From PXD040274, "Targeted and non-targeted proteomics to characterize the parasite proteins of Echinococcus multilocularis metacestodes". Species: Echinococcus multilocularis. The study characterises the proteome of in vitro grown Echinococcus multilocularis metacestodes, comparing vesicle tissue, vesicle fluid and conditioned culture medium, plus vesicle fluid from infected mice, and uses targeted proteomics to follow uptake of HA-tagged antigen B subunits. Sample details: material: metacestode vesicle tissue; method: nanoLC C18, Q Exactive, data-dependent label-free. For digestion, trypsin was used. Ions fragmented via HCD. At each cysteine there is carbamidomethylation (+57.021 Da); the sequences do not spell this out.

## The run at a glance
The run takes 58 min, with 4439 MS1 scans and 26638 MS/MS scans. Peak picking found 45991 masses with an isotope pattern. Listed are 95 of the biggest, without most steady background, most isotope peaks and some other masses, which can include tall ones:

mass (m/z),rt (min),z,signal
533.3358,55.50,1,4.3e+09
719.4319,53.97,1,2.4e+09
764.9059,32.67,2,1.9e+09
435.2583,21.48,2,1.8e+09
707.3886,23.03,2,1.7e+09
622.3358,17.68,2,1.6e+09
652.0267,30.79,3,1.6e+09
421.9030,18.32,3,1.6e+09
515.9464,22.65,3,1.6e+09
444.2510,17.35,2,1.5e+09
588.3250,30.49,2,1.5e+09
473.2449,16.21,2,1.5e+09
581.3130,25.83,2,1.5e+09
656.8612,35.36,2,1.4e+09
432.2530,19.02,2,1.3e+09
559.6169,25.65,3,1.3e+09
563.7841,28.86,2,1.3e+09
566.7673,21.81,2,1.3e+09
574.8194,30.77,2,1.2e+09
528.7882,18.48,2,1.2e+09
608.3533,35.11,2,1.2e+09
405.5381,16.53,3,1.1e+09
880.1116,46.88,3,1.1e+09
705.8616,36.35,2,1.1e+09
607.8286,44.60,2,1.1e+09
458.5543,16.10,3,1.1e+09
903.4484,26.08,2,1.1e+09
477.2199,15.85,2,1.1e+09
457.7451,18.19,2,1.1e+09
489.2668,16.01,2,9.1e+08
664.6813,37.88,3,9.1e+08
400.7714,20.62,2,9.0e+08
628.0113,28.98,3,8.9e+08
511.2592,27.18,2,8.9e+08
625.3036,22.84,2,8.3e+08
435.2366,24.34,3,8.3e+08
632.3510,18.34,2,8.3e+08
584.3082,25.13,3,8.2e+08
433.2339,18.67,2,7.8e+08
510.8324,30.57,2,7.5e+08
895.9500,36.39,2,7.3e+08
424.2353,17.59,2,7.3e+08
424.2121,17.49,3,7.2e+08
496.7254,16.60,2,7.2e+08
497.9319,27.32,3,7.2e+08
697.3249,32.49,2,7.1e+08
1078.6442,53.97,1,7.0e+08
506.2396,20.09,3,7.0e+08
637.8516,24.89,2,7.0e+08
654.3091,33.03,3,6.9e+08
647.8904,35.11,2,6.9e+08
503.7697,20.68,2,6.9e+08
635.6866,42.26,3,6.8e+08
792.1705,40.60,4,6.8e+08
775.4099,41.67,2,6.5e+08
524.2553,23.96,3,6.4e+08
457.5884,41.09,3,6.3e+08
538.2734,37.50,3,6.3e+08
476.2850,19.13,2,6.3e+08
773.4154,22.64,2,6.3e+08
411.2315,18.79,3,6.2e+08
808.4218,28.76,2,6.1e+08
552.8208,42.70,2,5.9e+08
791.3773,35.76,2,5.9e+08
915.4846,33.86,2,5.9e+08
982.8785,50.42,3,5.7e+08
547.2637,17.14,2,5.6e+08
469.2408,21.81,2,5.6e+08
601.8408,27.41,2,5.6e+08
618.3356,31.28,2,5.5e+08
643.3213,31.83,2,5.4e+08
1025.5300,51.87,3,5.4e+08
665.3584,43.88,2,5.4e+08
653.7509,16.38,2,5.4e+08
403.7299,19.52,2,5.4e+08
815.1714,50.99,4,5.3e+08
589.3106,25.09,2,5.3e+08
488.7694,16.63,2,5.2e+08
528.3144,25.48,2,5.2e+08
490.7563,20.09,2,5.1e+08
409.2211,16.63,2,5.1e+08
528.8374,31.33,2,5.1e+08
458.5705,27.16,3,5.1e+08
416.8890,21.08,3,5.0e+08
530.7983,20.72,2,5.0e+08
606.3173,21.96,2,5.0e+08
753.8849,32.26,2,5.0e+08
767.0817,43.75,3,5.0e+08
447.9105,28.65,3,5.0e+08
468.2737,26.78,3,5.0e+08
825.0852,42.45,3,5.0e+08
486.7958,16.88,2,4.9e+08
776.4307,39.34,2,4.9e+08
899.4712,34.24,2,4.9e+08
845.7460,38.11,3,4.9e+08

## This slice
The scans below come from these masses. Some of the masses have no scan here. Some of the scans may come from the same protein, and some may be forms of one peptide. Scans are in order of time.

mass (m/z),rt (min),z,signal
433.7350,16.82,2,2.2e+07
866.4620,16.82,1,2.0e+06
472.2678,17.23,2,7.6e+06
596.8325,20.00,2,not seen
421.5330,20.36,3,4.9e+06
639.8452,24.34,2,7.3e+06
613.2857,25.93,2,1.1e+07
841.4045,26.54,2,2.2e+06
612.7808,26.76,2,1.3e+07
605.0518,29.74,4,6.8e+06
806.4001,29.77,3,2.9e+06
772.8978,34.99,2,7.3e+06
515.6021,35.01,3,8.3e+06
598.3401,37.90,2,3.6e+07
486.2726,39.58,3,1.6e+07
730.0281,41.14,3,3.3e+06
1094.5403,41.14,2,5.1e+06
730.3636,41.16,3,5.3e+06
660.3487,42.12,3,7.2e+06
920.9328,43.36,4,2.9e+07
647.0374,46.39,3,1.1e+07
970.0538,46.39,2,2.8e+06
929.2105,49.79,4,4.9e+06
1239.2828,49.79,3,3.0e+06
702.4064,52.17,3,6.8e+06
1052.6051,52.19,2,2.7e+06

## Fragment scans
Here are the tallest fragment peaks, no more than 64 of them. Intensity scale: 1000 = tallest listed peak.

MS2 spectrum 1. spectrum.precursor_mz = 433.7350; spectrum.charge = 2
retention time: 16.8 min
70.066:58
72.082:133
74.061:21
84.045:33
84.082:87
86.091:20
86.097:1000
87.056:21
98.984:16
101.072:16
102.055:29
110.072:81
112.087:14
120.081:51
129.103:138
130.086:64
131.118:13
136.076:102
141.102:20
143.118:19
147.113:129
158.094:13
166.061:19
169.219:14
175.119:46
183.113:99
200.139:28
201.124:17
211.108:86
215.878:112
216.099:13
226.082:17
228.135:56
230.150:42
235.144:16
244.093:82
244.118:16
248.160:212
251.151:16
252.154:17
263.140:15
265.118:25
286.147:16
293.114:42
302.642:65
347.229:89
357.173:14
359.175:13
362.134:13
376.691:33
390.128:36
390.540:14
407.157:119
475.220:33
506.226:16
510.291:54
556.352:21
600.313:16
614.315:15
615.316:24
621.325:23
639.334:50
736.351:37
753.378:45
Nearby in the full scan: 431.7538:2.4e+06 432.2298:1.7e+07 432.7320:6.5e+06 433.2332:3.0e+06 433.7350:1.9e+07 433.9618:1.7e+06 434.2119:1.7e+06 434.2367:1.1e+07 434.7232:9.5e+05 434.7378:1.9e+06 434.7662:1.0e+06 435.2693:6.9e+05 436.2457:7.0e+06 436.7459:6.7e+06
Possible sequences:
1. LNEYVTK (99%)
From: Translocon associated protein subunit alpha (EmuJ_000430900, A0A068Y1V5)
Assignments: imm V 72.08, imm T 74.06, imm E-18 84.05, imm K-17 84.08, imm L/I 86.10, imm N 87.06, imm E 102.06, y(1)-18 129.10, y(1)-17 130.09, imm Y 136.08, y(1) 147.11, VT-18 internal 183.11, a(2) 200.14, VT internal 201.12, b(2)-17 211.11, NE-28 internal 216.10, NE-18 internal 226.08, b(2) 228.14, y(2)-18 230.15, YV-28 internal 235.14, NE internal 244.09, y(2) 248.16, YV internal 263.14, EY-28 internal 265.12, EY internal 293.11, y(3) 347.23, b(3) 357.17, NEY internal 407.16, NEYV internal 506.23, y(4) 510.29, y(5)-18 621.33, y(5) 639.33, y(6)-17 736.35, y(6) 753.38

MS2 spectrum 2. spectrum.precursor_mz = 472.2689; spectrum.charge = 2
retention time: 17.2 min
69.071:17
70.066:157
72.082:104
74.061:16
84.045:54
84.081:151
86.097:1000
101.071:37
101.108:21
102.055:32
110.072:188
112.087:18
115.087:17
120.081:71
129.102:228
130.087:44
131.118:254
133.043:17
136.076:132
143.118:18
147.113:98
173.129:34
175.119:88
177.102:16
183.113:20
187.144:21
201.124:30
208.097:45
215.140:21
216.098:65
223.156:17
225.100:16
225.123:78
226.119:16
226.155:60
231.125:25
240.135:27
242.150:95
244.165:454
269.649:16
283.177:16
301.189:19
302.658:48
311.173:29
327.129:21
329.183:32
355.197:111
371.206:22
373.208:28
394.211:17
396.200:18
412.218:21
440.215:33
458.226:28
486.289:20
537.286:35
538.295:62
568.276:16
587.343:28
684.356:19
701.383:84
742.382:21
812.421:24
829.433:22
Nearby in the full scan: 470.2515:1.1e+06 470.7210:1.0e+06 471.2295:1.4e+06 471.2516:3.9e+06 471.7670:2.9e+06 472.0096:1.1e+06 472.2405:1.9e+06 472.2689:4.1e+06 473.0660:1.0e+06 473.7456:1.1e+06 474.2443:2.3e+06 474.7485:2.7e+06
Possible sequences:
1. LQNTLEPK as its M+1 isotope (99%)
From: Translocon associated protein subunit alpha (EmuJ_000430900, A0A068Y1V5)
Assignments: imm P 70.07, imm T 74.06, imm E-18 84.05, imm K-17 84.08, imm L/I 86.10, imm Q 101.07, imm K 101.11, imm E 102.06, y(1)-18 129.10, y(1)-17 130.09, y(1) 147.11, TL-28 internal 187.14, TL internal 215.14, NT internal 216.10, b(2)-17 225.12, y(2)-18 226.16, b(2) 242.15, y(2) 244.17, NTL-18 internal 311.17, NTL internal 329.18, y(3)-18 355.20, y(3) 373.21, b(4)-17 440.22, NTLE internal 458.23, y(4) 486.29, y(5) 587.34, y(6)-17 684.36, y(6) 701.38, y(7)-17 812.42

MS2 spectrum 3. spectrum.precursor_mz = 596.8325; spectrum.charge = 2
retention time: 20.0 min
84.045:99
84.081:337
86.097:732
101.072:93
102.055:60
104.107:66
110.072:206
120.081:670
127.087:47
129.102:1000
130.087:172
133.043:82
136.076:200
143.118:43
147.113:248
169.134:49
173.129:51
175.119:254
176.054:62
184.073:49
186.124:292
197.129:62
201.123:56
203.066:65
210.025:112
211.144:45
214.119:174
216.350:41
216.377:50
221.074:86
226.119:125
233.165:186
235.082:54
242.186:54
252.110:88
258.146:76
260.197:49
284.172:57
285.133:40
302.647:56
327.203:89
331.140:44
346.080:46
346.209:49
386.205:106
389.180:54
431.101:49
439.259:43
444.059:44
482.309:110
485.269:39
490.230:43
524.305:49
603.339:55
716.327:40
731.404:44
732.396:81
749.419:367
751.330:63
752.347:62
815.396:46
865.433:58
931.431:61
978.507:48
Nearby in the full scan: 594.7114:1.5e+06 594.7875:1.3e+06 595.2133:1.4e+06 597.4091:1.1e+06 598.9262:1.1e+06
Possible sequences:
1. SDIKPQYTLK (99%)
From: Protein will die slowly (EmuJ_001184200, A0A068XYJ8)
Assignments: imm Q-17 84.05, imm K-17 84.08, imm L/I 86.10, imm Q 101.07, y(1)-18 129.10, y(1)-17 130.09, imm Y 136.08, y(1) 147.11, b(2) 203.07, y(2)-18 242.19, y(2) 260.20, PQY internal 389.18, y(7)^2 439.26, PQYT internal 490.23, y(4) 524.31, y(6)-18 731.40, y(6)-17 732.40, y(6) 749.42, b(7)-17 815.40

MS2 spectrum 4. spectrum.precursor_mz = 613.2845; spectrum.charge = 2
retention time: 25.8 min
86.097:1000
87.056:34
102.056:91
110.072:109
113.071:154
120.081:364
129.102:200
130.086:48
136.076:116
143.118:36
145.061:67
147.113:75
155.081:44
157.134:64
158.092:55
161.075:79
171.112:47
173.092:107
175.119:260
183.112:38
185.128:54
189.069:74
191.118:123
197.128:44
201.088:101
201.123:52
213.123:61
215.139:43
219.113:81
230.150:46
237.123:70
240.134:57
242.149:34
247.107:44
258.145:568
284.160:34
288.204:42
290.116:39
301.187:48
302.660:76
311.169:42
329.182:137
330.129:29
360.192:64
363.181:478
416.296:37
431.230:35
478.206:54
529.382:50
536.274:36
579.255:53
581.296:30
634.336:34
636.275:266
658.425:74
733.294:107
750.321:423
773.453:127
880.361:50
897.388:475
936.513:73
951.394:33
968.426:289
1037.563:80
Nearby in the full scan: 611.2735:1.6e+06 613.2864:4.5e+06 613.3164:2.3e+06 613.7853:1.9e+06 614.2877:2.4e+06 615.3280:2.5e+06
Possible sequences:
1. SGLAFNGTDGMR (99%)
From: Translocon associated protein subunit alpha (EmuJ_000430900, A0A068Y1V5)
Assignments: imm L/I 86.10, imm N 87.06, imm F 120.08, GL-28 internal 143.12, b(2) 145.06, LA-28 internal 157.13, y(1)-17 158.09, GL internal 171.11, y(1) 175.12, LA internal 185.13, AF-28 internal 191.12, AF internal 219.11, a(3) 230.15, b(3)-18 240.13, GLA internal 242.15, b(3) 258.15, a(4) 301.19, b(4)-18 311.17, b(4) 329.18, y(3) 363.18, y(4) 478.21, y(5) 579.26, y(6) 636.28, y(7)-17 733.29, y(7) 750.32, y(8)-17 880.36, y(8) 897.39, y(9)-17 951.39, y(9) 968.43
Likely interfering peptide: GMTYDEIKIR, charge 2, m/z 613.32; its peaks: b(2) 189.07, y(2) 288.20, b(3) 290.12, y(3) 416.30, y(4) 529.38, y(5) 658.43, y(6) 773.45, y(7) 936.51, y(8) 1037.56

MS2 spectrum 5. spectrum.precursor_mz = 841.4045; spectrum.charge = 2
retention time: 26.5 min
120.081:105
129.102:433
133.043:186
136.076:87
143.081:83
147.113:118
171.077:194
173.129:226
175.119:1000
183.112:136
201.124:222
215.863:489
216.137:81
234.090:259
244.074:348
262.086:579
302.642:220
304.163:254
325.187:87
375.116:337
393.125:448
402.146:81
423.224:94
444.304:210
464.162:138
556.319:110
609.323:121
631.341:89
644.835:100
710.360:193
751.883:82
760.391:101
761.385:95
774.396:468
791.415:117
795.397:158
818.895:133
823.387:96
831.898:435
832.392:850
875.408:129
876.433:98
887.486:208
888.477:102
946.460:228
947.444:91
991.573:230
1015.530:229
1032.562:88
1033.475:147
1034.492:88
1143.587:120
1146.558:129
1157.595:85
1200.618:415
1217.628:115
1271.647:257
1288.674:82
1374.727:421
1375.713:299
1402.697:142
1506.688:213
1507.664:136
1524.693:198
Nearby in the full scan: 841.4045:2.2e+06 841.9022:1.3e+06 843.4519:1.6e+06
Possible sequences:
1. CTMAGQQISMELRR as its M+1 isotope (99%)
From: Mitochondrial import receptor subunit TOM40 homolog (EmuJ_001171800, A0A068XU37)
Assignments: a(1) 133.04, IS-28 internal 173.13, y(1) 175.12, IS-18 internal 183.11, IS internal 201.12, a(2) 234.09, b(2)-18 244.07, b(2) 262.09, b(3)-18 375.12, b(3) 393.13, y(3) 444.30, b(4) 464.16, y(4)-17 556.32, y(10)^2 609.32, y(11)^2 644.84, y(12)^2 710.36, y(13)-18^2 751.88, y(6)-17 774.40, y(6) 791.42, parent-18^2 831.90, parent-17^2 832.39, y(7)-17 887.49, y(8)-17 1015.53, y(8) 1032.56, y(9)-17 1143.59, y(10)-17 1200.62, y(10) 1217.63, y(11)-17 1271.65, y(11) 1288.67, y(12)-17 1402.70, b(13) 1506.69

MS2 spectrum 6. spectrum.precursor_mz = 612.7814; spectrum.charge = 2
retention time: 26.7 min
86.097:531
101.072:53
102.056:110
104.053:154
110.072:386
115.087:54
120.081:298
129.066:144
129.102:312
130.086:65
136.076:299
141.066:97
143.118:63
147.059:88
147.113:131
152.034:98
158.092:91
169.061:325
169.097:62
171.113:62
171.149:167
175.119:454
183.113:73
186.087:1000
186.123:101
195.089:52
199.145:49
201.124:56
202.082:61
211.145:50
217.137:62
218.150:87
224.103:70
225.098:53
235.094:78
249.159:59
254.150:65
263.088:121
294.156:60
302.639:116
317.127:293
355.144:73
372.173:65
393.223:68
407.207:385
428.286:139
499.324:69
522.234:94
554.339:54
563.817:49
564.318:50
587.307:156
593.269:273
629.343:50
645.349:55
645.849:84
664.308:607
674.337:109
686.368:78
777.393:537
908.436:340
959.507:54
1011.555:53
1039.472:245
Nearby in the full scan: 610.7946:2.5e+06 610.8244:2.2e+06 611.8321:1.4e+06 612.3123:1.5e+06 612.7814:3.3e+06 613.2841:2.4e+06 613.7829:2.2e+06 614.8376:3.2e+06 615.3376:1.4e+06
Possible sequences:
1. GQMMLAADTMR (99%)
From: Mitochondrial import receptor subunit TOM40 homolog (EmuJ_001171800, A0A068XU37)
Assignments: imm L/I 86.10, imm Q 101.07, imm M 104.05, a(2) 158.09, b(2)-17 169.06, y(1) 175.12, b(2) 186.09, MM-28 internal 235.09, MM internal 263.09, b(3) 317.13, y(3) 407.21, y(4) 522.23, y(5) 593.27, y(6) 664.31, y(7) 777.39, y(8) 908.44, y(9) 1039.47

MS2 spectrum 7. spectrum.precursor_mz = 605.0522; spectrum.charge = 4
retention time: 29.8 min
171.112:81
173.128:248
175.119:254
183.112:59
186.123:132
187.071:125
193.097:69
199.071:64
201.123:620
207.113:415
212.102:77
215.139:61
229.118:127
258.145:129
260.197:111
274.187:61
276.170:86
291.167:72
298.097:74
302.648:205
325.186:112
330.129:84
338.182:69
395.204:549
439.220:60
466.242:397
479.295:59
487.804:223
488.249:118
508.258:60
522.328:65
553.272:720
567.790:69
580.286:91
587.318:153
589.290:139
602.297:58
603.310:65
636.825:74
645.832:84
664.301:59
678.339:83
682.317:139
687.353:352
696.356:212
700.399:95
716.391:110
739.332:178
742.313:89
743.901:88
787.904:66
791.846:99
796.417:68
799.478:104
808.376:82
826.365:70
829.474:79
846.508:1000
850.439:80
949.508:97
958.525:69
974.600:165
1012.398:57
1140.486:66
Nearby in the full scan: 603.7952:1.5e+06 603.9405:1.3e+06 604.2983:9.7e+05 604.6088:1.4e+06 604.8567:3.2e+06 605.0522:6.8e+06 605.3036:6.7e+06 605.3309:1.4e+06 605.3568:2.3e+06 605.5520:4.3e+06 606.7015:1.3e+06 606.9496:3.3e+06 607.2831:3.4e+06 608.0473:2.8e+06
Possible sequences:
1. GLSPHFQVSHSLTLSSGESAGYR (99%)
From: Mitochondrial import receptor subunit TOM40 homolog (EmuJ_001171800, A0A068XU37)
Assignments: b(2) 171.11, y(1) 175.12, b(3) 258.15, y(2) 338.18, y(3) 395.20, y(4) 466.24, y(5) 553.27, b(11)-18^2 580.29, b(11)^2 589.29, b(12)-18^2 636.83, b(12)^2 645.83, y(6)-18 664.30, y(6) 682.32, b(13)-18^2 687.35, b(13)^2 696.36, y(7) 739.33, b(14)-18^2 743.90, b(15)-17^2 787.90, b(15)^2 796.42, y(8) 826.37

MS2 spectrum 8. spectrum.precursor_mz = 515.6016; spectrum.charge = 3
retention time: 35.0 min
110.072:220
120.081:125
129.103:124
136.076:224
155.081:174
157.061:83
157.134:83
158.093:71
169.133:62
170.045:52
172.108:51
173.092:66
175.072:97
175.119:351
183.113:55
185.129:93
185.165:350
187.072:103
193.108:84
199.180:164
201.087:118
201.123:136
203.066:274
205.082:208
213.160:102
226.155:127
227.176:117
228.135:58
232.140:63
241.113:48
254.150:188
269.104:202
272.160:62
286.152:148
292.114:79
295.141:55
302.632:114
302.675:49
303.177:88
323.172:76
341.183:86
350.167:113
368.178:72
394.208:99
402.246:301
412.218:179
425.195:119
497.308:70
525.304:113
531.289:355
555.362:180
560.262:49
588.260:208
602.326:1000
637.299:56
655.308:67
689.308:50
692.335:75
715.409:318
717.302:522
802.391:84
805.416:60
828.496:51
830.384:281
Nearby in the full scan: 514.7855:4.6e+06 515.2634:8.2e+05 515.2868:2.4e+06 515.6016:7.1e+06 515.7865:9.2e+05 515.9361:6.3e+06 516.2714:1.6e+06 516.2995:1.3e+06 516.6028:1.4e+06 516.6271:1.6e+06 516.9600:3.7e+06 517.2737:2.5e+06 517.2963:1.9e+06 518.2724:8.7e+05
Possible sequences:
1. HMVGYELLAEVQR (99%)
From: Galactose-1-phosphate uridylyltransferase (EmuJ_000689300, A0A068Y818)
Assignments: imm H 110.07, imm Y 136.08, LA-28 internal 157.13, y(1)-17 158.09, AE-28 internal 173.09, y(1) 175.12, LA internal 185.13, LL-28 internal 199.18, AE internal 201.09, LL internal 227.18, VQ internal 228.14, a(2) 241.11, b(2) 269.10, y(2)-17 286.15, y(2) 303.18, b(3)-18 350.17, b(3) 368.18, y(3) 402.25, b(4) 425.20, y(4) 531.29, a(5) 560.26, b(5) 588.26, y(5) 602.33, a(6) 689.31, y(6) 715.41, b(6) 717.30, a(7) 802.39, y(7) 828.50, b(7) 830.38

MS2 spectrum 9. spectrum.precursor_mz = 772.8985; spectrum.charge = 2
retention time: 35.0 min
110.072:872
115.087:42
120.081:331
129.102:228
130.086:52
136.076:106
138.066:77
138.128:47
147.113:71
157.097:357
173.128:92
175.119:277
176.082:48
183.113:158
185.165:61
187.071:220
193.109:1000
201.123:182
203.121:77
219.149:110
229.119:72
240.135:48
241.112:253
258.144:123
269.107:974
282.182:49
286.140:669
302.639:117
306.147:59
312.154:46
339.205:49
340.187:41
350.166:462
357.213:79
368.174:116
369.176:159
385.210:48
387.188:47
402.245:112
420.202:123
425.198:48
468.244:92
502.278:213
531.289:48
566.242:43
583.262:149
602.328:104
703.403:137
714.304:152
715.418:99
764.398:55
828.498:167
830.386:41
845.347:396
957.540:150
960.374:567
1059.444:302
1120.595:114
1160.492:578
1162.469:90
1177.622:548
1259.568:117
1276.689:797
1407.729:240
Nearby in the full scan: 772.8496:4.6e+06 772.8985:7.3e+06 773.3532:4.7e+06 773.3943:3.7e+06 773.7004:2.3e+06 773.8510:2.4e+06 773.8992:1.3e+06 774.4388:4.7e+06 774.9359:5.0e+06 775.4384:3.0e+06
The same neutral mass as scan 8, at another charge and at about the same time. Recurring here: scan 8's b(4), b(7), y(1), y(3), y(4), y(5), y(6) and y(7).
Possible sequences:
1. HMVGYELLAEVQR (99%)
From: Galactose-1-phosphate uridylyltransferase (EmuJ_000689300, A0A068Y818)
Assignments: imm H 110.07, imm Y 136.08, y(1) 175.12, EV-28 internal 201.12, EV internal 229.12, a(2) 241.11, b(2) 269.11, a(3) 340.19, b(3)-18 350.17, b(3) 368.17, y(3) 402.25, b(4) 425.20, y(4) 531.29, y(5) 602.33, y(6) 715.42, parent-17^2 764.40, y(7) 828.50, b(7) 830.39, y(8) 957.54, y(9) 1120.60, y(10) 1177.62, y(11) 1276.69, y(12) 1407.73
Likely interfering peptide: VGEVTVDMMYGGMR, charge 2, m/z 772.85; its peaks: b(2) 157.10, b(3) 286.14, b(4) 385.21, y(4) 420.20, y(5) 583.26, y(6) 714.30, y(7) 845.35, y(8) 960.37, y(9) 1059.44, y(10) 1160.49

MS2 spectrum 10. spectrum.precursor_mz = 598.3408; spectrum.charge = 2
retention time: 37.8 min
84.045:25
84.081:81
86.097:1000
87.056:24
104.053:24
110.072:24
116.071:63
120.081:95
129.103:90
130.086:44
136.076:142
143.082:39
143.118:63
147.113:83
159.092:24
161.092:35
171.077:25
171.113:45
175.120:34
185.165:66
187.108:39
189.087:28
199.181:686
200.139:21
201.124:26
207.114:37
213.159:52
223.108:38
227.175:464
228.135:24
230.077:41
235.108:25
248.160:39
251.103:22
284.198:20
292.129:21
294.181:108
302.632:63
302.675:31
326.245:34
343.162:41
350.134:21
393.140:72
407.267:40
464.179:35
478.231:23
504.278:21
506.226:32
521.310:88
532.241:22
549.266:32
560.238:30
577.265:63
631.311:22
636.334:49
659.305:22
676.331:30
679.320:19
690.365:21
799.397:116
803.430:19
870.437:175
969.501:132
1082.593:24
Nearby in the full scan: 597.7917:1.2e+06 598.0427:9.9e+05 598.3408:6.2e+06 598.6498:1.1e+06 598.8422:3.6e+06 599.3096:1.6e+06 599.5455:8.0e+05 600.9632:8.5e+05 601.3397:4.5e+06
Possible sequences:
1. ILVAYDNLFK (99%)
From: Galactose-1-phosphate uridylyltransferase (EmuJ_000689300, A0A068Y818)
Assignments: imm K-17 84.08, imm L/I 86.10, imm N 87.06, imm F 120.08, y(1)-18 129.10, y(1)-17 130.09, imm Y 136.08, VA-28 internal 143.12, y(1) 147.11, VA internal 171.11, LV-28 internal 185.17, a(2) 199.18, NL-28 internal 200.14, AY-28 internal 207.11, LV internal 213.16, b(2) 227.18, NL internal 228.14, DN internal 230.08, AY internal 235.11, LVA internal 284.20, y(2) 294.18, b(3) 326.25, DNL internal 343.16, AYD internal 350.13, YDN internal 393.14, y(3) 407.27, AYDN internal 464.18, y(4)-17 504.28, YDNL internal 506.23, y(4) 521.31, y(5) 636.33, y(6) 799.40, y(7) 870.44, y(8) 969.50, y(9) 1082.59

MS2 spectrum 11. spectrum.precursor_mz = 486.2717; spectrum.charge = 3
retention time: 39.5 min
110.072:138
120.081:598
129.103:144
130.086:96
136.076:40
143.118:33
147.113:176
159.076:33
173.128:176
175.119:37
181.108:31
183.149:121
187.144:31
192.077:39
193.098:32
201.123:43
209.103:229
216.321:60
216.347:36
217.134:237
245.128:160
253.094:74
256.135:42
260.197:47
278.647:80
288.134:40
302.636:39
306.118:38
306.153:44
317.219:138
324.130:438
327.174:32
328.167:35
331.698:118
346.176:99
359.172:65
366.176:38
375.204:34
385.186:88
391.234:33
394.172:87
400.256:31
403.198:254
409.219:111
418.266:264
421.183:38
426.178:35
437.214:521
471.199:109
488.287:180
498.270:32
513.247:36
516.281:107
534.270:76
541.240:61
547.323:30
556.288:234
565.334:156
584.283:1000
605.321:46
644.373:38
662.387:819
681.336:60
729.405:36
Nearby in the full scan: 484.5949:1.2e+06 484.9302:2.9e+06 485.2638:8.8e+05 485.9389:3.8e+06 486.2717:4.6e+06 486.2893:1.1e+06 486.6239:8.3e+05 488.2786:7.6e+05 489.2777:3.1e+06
Possible sequences:
1. AHDIFPIPFTGIK as its M+1 isotope (99%)
From: Mitochondrial import receptor subunit TOM40 homolog (EmuJ_001171800, A0A068XU37)
Assignments: imm H 110.07, imm F 120.08, y(1)-18 129.10, y(1)-17 130.09, y(1) 147.11, TG internal 159.08, a(2) 181.11, y(4)-17^2 201.12, b(2) 209.10, FP-28 internal 217.13, FP internal 245.13, HD internal 253.09, y(2) 260.20, b(3)-18 306.12, y(3) 317.22, b(3) 324.13, PFT-18 internal 328.17, y(6)^2 331.70, PFT internal 346.18, HDI internal 366.18, y(4)-18 400.26, PFTG internal 403.20, a(4) 409.22, y(4) 418.27, b(4) 437.21, HDIF internal 513.25, PFTGI internal 516.28, y(5)-18 547.32, a(5) 556.29, y(5) 565.33, b(5) 584.28, y(6)-18 644.37, y(6) 662.39, b(6) 681.34

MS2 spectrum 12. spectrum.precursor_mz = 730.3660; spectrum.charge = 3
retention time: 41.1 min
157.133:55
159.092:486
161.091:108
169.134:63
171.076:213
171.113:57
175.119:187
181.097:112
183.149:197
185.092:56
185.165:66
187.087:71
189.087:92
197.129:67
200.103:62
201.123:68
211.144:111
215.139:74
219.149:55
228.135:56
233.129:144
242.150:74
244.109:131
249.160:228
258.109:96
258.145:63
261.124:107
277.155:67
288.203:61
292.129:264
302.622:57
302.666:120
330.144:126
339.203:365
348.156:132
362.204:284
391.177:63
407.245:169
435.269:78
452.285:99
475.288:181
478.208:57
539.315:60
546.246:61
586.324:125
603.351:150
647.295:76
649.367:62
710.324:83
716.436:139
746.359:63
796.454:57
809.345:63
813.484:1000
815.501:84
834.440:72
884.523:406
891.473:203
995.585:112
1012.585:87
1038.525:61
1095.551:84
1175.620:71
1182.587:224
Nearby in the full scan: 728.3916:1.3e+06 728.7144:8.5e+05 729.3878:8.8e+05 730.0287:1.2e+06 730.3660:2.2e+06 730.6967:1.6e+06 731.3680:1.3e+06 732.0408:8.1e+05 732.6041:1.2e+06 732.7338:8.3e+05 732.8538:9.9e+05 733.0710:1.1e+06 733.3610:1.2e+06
Possible sequences:
1. TSSPYSFGWYQAPLQLSQK as its M+1 isotope (99%)
From: Galactose-1-phosphate uridylyltransferase (EmuJ_000689300, A0A068Y818)
Assignments: imm W 159.09, a(2) 161.09, b(2)-18 171.08, PL-28 internal 183.15, SP internal 185.09, b(2) 189.09, QA internal 200.10, LS internal 201.12, PL internal 211.14, PY-28 internal 233.13, LQ internal 242.15, GW internal 244.11, b(3)-18 258.11, y(2)-17 258.15, PY internal 261.12, YQ internal 292.13, SPY-18 internal 330.14, PLQ internal 339.20, SPY internal 348.16, y(3) 362.20, FGW internal 391.18, y(7)^2 407.25, PLQL internal 452.29, y(4) 475.29, WYQ internal 478.21, y(5)-17 586.32, y(5) 603.35, y(6) 716.44, y(7)-17 796.45, b(8)-18 809.35, y(7) 813.48, y(8) 884.52, y(9) 1012.59

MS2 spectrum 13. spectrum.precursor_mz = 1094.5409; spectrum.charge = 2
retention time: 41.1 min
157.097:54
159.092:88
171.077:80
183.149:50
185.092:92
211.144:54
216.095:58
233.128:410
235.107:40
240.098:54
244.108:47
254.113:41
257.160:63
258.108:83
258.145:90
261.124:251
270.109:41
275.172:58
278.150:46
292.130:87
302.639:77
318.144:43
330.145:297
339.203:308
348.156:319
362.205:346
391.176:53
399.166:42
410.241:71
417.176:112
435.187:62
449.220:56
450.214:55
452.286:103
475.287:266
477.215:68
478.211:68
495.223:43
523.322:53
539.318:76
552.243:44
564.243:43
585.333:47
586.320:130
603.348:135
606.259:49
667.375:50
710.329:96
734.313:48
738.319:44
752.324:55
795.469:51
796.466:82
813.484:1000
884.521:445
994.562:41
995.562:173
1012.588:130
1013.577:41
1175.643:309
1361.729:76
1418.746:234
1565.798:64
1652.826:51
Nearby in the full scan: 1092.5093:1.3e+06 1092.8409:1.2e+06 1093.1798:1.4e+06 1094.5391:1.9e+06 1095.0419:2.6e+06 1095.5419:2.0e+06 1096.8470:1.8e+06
Possible sequences:
1. TSSPYSFGWYQAPLQLSQK (99%)
From: Galactose-1-phosphate uridylyltransferase (EmuJ_000689300, A0A068Y818)
Assignments: SP-28 internal 157.10, imm W 159.09, b(2)-18 171.08, PL-28 internal 183.15, SP internal 185.09, PL internal 211.14, PY-28 internal 233.13, SF internal 235.11, GW internal 244.11, y(2)-18 257.16, b(3)-18 258.11, y(2)-17 258.15, PY internal 261.12, y(2) 275.17, YQ internal 292.13, SPY-18 internal 330.15, PLQ internal 339.20, SPY internal 348.16, y(3) 362.21, FGW internal 391.18, QAPL internal 410.24, SSPY internal 435.19, PLQL internal 452.29, y(4) 475.29, WYQ internal 478.21, PYSF internal 495.22, PLQLS internal 539.32, PYSFG internal 552.24, y(5)-18 585.33, y(5)-17 586.32, y(5) 603.35, PLQLSQ internal 667.38, b(7)-18 752.32, y(7)-18 795.47, y(7)-17 796.47, y(7) 813.48, y(8) 884.52, y(9)-18 994.56, y(9)-17 995.56, y(9) 1012.59, y(10) 1175.64, y(11) 1361.73, y(12) 1418.75, y(13) 1565.80

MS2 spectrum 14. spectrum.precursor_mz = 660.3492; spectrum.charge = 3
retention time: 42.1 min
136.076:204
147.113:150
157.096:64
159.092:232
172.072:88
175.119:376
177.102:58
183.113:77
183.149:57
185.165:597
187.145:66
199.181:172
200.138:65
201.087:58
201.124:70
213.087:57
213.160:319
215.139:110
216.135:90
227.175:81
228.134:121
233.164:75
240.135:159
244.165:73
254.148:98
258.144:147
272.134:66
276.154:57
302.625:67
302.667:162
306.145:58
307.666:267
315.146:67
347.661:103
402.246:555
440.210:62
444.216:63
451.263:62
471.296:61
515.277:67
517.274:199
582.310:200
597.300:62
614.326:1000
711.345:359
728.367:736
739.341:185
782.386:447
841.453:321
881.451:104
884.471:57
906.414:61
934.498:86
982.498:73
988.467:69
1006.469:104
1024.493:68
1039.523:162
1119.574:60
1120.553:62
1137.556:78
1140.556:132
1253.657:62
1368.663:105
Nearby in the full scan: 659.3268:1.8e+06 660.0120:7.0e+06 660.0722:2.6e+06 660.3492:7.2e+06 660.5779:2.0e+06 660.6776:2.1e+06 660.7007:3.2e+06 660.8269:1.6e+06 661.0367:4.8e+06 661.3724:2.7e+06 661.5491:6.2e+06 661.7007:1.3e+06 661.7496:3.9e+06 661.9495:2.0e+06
Possible sequences:
1. EKWQFGFTLINPDLNR as its M+1 isotope (99%)
From: Mitochondrial import receptor subunit TOM40 homolog (EmuJ_001171800, A0A068XU37)
Assignments: imm W 159.09, y(1) 175.12, TL-28 internal 187.15, LI-28 internal 199.18, IN-28 internal 200.14, PD internal 213.09, TL internal 215.14, LI internal 227.18, IN internal 228.13, b(2)-18 240.14, b(2) 258.14, y(2)-17 272.13, GFT internal 306.15, y(5)^2 307.67, WQ internal 315.15, y(3) 402.25, y(4) 517.27, y(5)-17 597.30, y(5) 614.33, y(6)-17 711.35, y(6) 728.37, y(7) 841.45, b(7)-17 906.41, b(8)-18 1006.47, b(8) 1024.49, b(9)-18 1119.57, b(9)-17 1120.55

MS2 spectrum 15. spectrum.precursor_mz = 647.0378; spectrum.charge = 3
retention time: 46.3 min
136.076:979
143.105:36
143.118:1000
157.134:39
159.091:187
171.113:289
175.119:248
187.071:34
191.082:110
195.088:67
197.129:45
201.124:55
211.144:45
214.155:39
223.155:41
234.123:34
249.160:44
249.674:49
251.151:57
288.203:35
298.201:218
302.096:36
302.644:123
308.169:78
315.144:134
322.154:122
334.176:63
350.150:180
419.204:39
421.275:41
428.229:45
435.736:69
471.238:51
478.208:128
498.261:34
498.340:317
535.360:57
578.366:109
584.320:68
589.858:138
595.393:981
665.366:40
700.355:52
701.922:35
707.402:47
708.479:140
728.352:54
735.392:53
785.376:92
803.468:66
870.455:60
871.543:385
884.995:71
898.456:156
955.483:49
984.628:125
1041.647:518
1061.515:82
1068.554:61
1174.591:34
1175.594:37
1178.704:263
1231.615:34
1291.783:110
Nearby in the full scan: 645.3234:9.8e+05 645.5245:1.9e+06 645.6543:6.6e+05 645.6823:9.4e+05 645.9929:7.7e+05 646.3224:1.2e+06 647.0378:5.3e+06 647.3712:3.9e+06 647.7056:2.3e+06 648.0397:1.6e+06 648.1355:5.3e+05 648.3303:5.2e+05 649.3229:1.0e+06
Possible sequences:
1. AVYWQLHGIYLPPLLR (99%)
From: Galactose-1-phosphate uridylyltransferase (EmuJ_000689300, A0A068Y818)
Assignments: imm Y 136.08, a(2) 143.12, imm W 159.09, b(2) 171.11, y(1) 175.12, HG internal 195.09, LP internal 211.14, LH-28 internal 223.16, y(4)^2 249.67, LH internal 251.15, y(2) 288.20, y(5)^2 298.20, WQ internal 315.14, YW-28 internal 322.15, b(3) 334.18, YW internal 350.15, WQL internal 428.23, HGIY internal 471.24, YWQ internal 478.21, y(4) 498.34, y(5)-17 578.37, y(10)^2 589.86, y(5) 595.39, y(6) 708.48, y(13)^2 803.47, y(7) 871.54, y(14)^2 885.00, b(7) 898.46, b(8) 955.48, y(8) 984.63, y(9) 1041.65, b(9) 1068.55, y(10) 1178.70, b(10) 1231.62, y(11) 1291.78

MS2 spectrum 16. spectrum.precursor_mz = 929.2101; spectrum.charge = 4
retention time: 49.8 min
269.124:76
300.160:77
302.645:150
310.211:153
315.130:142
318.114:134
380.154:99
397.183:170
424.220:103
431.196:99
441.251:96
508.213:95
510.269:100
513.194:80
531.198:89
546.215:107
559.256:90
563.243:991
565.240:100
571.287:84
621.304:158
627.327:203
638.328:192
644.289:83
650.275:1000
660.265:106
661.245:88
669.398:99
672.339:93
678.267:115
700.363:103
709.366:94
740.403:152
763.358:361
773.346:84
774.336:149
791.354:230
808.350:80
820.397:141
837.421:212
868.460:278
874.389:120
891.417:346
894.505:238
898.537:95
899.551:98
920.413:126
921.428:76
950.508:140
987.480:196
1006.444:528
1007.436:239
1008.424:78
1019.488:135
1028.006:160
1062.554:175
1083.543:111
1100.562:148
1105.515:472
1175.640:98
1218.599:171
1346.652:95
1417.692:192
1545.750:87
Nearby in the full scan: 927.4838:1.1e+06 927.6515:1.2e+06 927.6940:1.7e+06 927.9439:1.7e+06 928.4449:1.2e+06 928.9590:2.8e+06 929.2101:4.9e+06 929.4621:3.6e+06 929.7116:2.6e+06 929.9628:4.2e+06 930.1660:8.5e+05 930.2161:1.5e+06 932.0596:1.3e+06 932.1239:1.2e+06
Possible sequences:
1. ISENEAFPVLMGELQPNGQLQAQIVDQLSPMCR as its M+1 isotope (85%)
2. none of these (15%)
From: Mitochondrial import receptor subunit TOM40 homolog (EmuJ_001171800, A0A068XU37)
Assignments: PNG internal 269.12, PVL internal 310.21, NEA internal 315.13, MGE internal 318.11, QPNG internal 397.18, LMGE internal 431.20, PVLM internal 441.25, PNGQL internal 510.27, y(4)-17 546.22, y(4) 563.24, PNGQLQ internal 638.33, b(6) 644.29, y(5) 650.28, y(6) 763.36, b(7)-18 773.35, b(7)-17 774.34, b(7) 791.35, y(7)-17 874.39, y(7) 891.42, b(9) 987.48, y(8) 1006.44, y(18)-17^2 1019.49, y(18)^2 1028.01, b(10)-17 1083.54, b(10) 1100.56, y(9) 1105.52, y(10) 1218.60, y(11) 1346.65, y(13) 1545.75

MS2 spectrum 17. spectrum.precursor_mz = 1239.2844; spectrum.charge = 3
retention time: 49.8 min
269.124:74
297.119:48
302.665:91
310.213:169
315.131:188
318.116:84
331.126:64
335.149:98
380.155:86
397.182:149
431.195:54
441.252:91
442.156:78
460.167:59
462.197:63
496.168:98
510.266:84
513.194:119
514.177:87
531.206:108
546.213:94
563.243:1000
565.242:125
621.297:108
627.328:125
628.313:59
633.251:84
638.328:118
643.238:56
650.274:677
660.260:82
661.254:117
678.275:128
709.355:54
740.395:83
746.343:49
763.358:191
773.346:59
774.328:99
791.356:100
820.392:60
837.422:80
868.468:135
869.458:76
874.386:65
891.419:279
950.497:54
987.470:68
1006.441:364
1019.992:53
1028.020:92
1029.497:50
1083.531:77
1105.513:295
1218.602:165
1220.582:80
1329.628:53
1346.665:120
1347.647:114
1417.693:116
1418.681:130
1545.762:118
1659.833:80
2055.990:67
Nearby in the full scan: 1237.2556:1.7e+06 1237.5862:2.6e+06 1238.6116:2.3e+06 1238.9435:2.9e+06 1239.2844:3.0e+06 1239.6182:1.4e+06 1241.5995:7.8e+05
Possible sequences:
1. ISENEAFPVLMGELQPNGQLQAQIVDQLSPMCR as its M+3 isotope (75%)
2. ISENEAFPVLMGELQPN[Deamidated]GQLQAQIVDQLSPMCR as its M+2 isotope (10%)
3. none of these (15%)
The 1 Da shift has two readings: isotope or deamidation.
From: Mitochondrial import receptor subunit TOM40 homolog (EmuJ_001171800, A0A068XU37)
Assignments (first sequence): PNG internal 269.12, NEA-18 internal 297.12, PVL internal 310.21, NEA internal 315.13, SEN internal 331.13, y(2) 335.15, QPNG internal 397.18, LMGE internal 431.20, PVLM internal 441.25, SENE internal 460.17, NEAF internal 462.20, PNGQL internal 510.27, y(4)-17 546.21, y(4) 563.24, y(5)-17 633.25, PNGQLQ internal 638.33, y(5) 650.27, y(12)^2 709.36, y(6)-17 746.34, y(6) 763.36, b(7)-18 773.35, b(7)-17 774.33, b(7) 791.36, y(7)-17 874.39, y(7) 891.42, b(9) 987.47, y(8) 1006.44, y(18)^2 1028.02, b(10)-17 1083.53, y(9) 1105.51, y(10) 1218.60, y(11)-17 1329.63, y(11) 1346.67, b(13) 1417.69, y(13) 1545.76

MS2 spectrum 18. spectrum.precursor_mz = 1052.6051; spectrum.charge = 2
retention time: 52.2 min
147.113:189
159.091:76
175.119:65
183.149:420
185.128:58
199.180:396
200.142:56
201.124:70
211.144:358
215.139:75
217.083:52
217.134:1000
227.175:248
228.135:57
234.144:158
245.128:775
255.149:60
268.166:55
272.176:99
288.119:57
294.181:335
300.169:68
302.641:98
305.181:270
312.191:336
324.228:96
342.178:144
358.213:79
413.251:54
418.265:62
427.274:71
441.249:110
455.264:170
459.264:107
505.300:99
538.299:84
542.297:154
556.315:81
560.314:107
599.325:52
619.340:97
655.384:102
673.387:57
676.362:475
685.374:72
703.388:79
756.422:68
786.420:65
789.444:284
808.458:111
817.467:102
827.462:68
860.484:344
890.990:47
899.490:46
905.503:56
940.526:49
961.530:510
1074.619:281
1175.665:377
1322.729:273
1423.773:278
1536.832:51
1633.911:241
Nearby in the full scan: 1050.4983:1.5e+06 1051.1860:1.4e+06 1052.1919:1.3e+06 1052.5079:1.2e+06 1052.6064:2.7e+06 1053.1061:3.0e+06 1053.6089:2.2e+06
Possible sequences:
1. LIPFPLTFTLTALGNSIASK (99%)
From: Mitochondrial import receptor subunit TOM40 homolog (EmuJ_001171800, A0A068XU37)
Assignments: y(1) 147.11, IP-28 internal 183.15, AL internal 185.13, a(2) 199.18, SI internal 201.12, IP internal 211.14, LT internal 215.14, PF-28 internal 217.13, b(2) 227.18, y(2) 234.14, PF internal 245.13, PLT-18 internal 294.18, y(3) 305.18, PLT internal 312.19, b(3) 324.23, PFP internal 342.18, IPF internal 358.21, y(4) 418.27, IPFP internal 455.26, y(5) 505.30, PFPLT internal 556.32, y(6) 619.34, PLTFTL internal 673.39, y(7) 676.36, y(14)-18^2 703.39, y(8) 789.44, y(16)-18^2 808.46, y(16)^2 817.47, y(9) 860.48, y(17)^2 890.99, y(10) 961.53, y(11) 1074.62, y(12) 1175.67, y(13) 1322.73, y(14) 1423.77, y(16) 1633.91

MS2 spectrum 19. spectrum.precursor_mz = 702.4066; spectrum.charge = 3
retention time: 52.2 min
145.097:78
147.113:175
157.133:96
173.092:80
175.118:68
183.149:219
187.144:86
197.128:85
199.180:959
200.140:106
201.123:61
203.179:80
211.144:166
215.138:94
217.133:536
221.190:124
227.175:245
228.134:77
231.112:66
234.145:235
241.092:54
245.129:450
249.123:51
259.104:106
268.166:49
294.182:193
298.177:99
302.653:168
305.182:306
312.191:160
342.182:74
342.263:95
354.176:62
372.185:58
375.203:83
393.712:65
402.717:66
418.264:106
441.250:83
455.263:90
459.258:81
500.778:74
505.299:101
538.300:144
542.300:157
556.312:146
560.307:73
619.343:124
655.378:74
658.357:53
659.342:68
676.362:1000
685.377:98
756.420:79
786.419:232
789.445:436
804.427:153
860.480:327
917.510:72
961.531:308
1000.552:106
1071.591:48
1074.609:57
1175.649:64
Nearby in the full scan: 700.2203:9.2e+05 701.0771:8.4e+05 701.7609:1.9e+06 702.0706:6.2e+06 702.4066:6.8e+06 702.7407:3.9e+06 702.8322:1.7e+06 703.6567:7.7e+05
Possible sequences:
1. LIPFPLTFTLTALGNSIASK as its M+1 isotope (99%)
From: Mitochondrial import receptor subunit TOM40 homolog (EmuJ_001171800, A0A068XU37)
Assignments: TA-28 internal 145.10, y(1) 147.11, TA internal 173.09, IP-28 internal 183.15, LT-28 internal 187.14, LT-18 internal 197.13, a(2) 199.18, y(4)-17^2 201.12, IP internal 211.14, LT internal 215.14, PF-28 internal 217.13, b(2) 227.18, TF-18 internal 231.11, y(2) 234.15, GNS-18 internal 241.09, PF internal 245.13, TF internal 249.12, GNS internal 259.10, PLT-18 internal 294.18, y(3) 305.18, PLT internal 312.19, PFP internal 342.18, LGNS internal 372.19, y(4) 418.26, IPFP internal 455.26, FPLT internal 459.26, y(5) 505.30, PFPLT internal 556.31, PLTFT internal 560.31, y(6) 619.34, y(7)-18 658.36, y(7)-17 659.34, y(7) 676.36, y(8) 789.45, y(9) 860.48, y(10) 961.53, y(11) 1074.61, y(12) 1175.65

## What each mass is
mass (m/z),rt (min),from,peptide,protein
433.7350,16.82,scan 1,LNEYVTK,Translocon associated protein subunit alpha (A0A068Y1V5)
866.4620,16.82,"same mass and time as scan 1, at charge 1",LNEYVTK,Translocon associated protein subunit alpha (A0A068Y1V5)
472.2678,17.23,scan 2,LQNTLEPK as its M+1 isotope,Translocon associated protein subunit alpha (A0A068Y1V5)
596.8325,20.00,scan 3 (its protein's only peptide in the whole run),SDIKPQYTLK,Protein will die slowly (A0A068XYJ8) (rests on one peptide)
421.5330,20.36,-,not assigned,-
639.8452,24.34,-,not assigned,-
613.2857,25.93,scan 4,SGLAFNGTDGMR,Translocon associated protein subunit alpha (A0A068Y1V5)
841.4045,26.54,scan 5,CTMAGQQISMELRR as its M+1 isotope,Mitochondrial import receptor subunit TOM40 homolog (A0A068XU37)
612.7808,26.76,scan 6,GQMMLAADTMR,Mitochondrial import receptor subunit TOM40 homolog (A0A068XU37)
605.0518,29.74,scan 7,GLSPHFQVSHSLTLSSGESAGYR,Mitochondrial import receptor subunit TOM40 homolog (A0A068XU37)
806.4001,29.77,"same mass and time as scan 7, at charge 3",GLSPHFQVSHSLTLSSGESAGYR,Mitochondrial import receptor subunit TOM40 homolog (A0A068XU37)
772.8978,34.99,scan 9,HMVGYELLAEVQR,Galactose-1-phosphate uridylyltransferase (A0A068Y818)
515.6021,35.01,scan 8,HMVGYELLAEVQR,Galactose-1-phosphate uridylyltransferase (A0A068Y818)
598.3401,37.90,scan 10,ILVAYDNLFK,Galactose-1-phosphate uridylyltransferase (A0A068Y818)
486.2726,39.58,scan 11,AHDIFPIPFTGIK as its M+1 isotope,Mitochondrial import receptor subunit TOM40 homolog (A0A068XU37)
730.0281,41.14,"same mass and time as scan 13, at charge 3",TSSPYSFGWYQAPLQLSQK,Galactose-1-phosphate uridylyltransferase (A0A068Y818)
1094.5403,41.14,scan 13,TSSPYSFGWYQAPLQLSQK,Galactose-1-phosphate uridylyltransferase (A0A068Y818)
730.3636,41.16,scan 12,TSSPYSFGWYQAPLQLSQK as its M+1 isotope,Galactose-1-phosphate uridylyltransferase (A0A068Y818)
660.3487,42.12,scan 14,EKWQFGFTLINPDLNR as its M+1 isotope,Mitochondrial import receptor subunit TOM40 homolog (A0A068XU37)
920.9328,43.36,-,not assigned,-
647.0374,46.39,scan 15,AVYWQLHGIYLPPLLR,Galactose-1-phosphate uridylyltransferase (A0A068Y818)
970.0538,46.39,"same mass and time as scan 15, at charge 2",AVYWQLHGIYLPPLLR,Galactose-1-phosphate uridylyltransferase (A0A068Y818)
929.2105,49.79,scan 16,ISENEAFPVLMGELQPNGQLQAQIVDQLSPMCR as its M+1 isotope,Mitochondrial import receptor subunit TOM40 homolog (A0A068XU37)
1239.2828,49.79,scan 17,ISENEAFPVLMGELQPNGQLQAQIVDQLSPMCR as its M+3 isotope (uncertain),Mitochondrial import receptor subunit TOM40 homolog (A0A068XU37)
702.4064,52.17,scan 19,LIPFPLTFTLTALGNSIASK as its M+1 isotope,Mitochondrial import receptor subunit TOM40 homolog (A0A068XU37)
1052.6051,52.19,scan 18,LIPFPLTFTLTALGNSIASK,Mitochondrial import receptor subunit TOM40 homolog (A0A068XU37)

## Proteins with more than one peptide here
- Scans 1, 2 and 4: 3 peptides of Translocon associated protein subunit alpha (EmuJ_000430900, A0A068Y1V5). These scans cover residues 125-132 and 225-243 of its 267 residues.
- Scans 5, 6, 7, 11, 14, 16, 17, 18 and 19: 7 peptides of Mitochondrial import receptor subunit TOM40 homolog (EmuJ_001171800, A0A068XU37). These scans cover residues 30-42, 48-70, 81-113, 123-163 and 277-296 of its 309 residues.
- Scans 8, 9, 10, 12, 13 and 15: 4 peptides of Galactose-1-phosphate uridylyltransferase (EmuJ_000689300, A0A068Y818). These scans cover residues 289-333 and 340-352 of its 378 residues.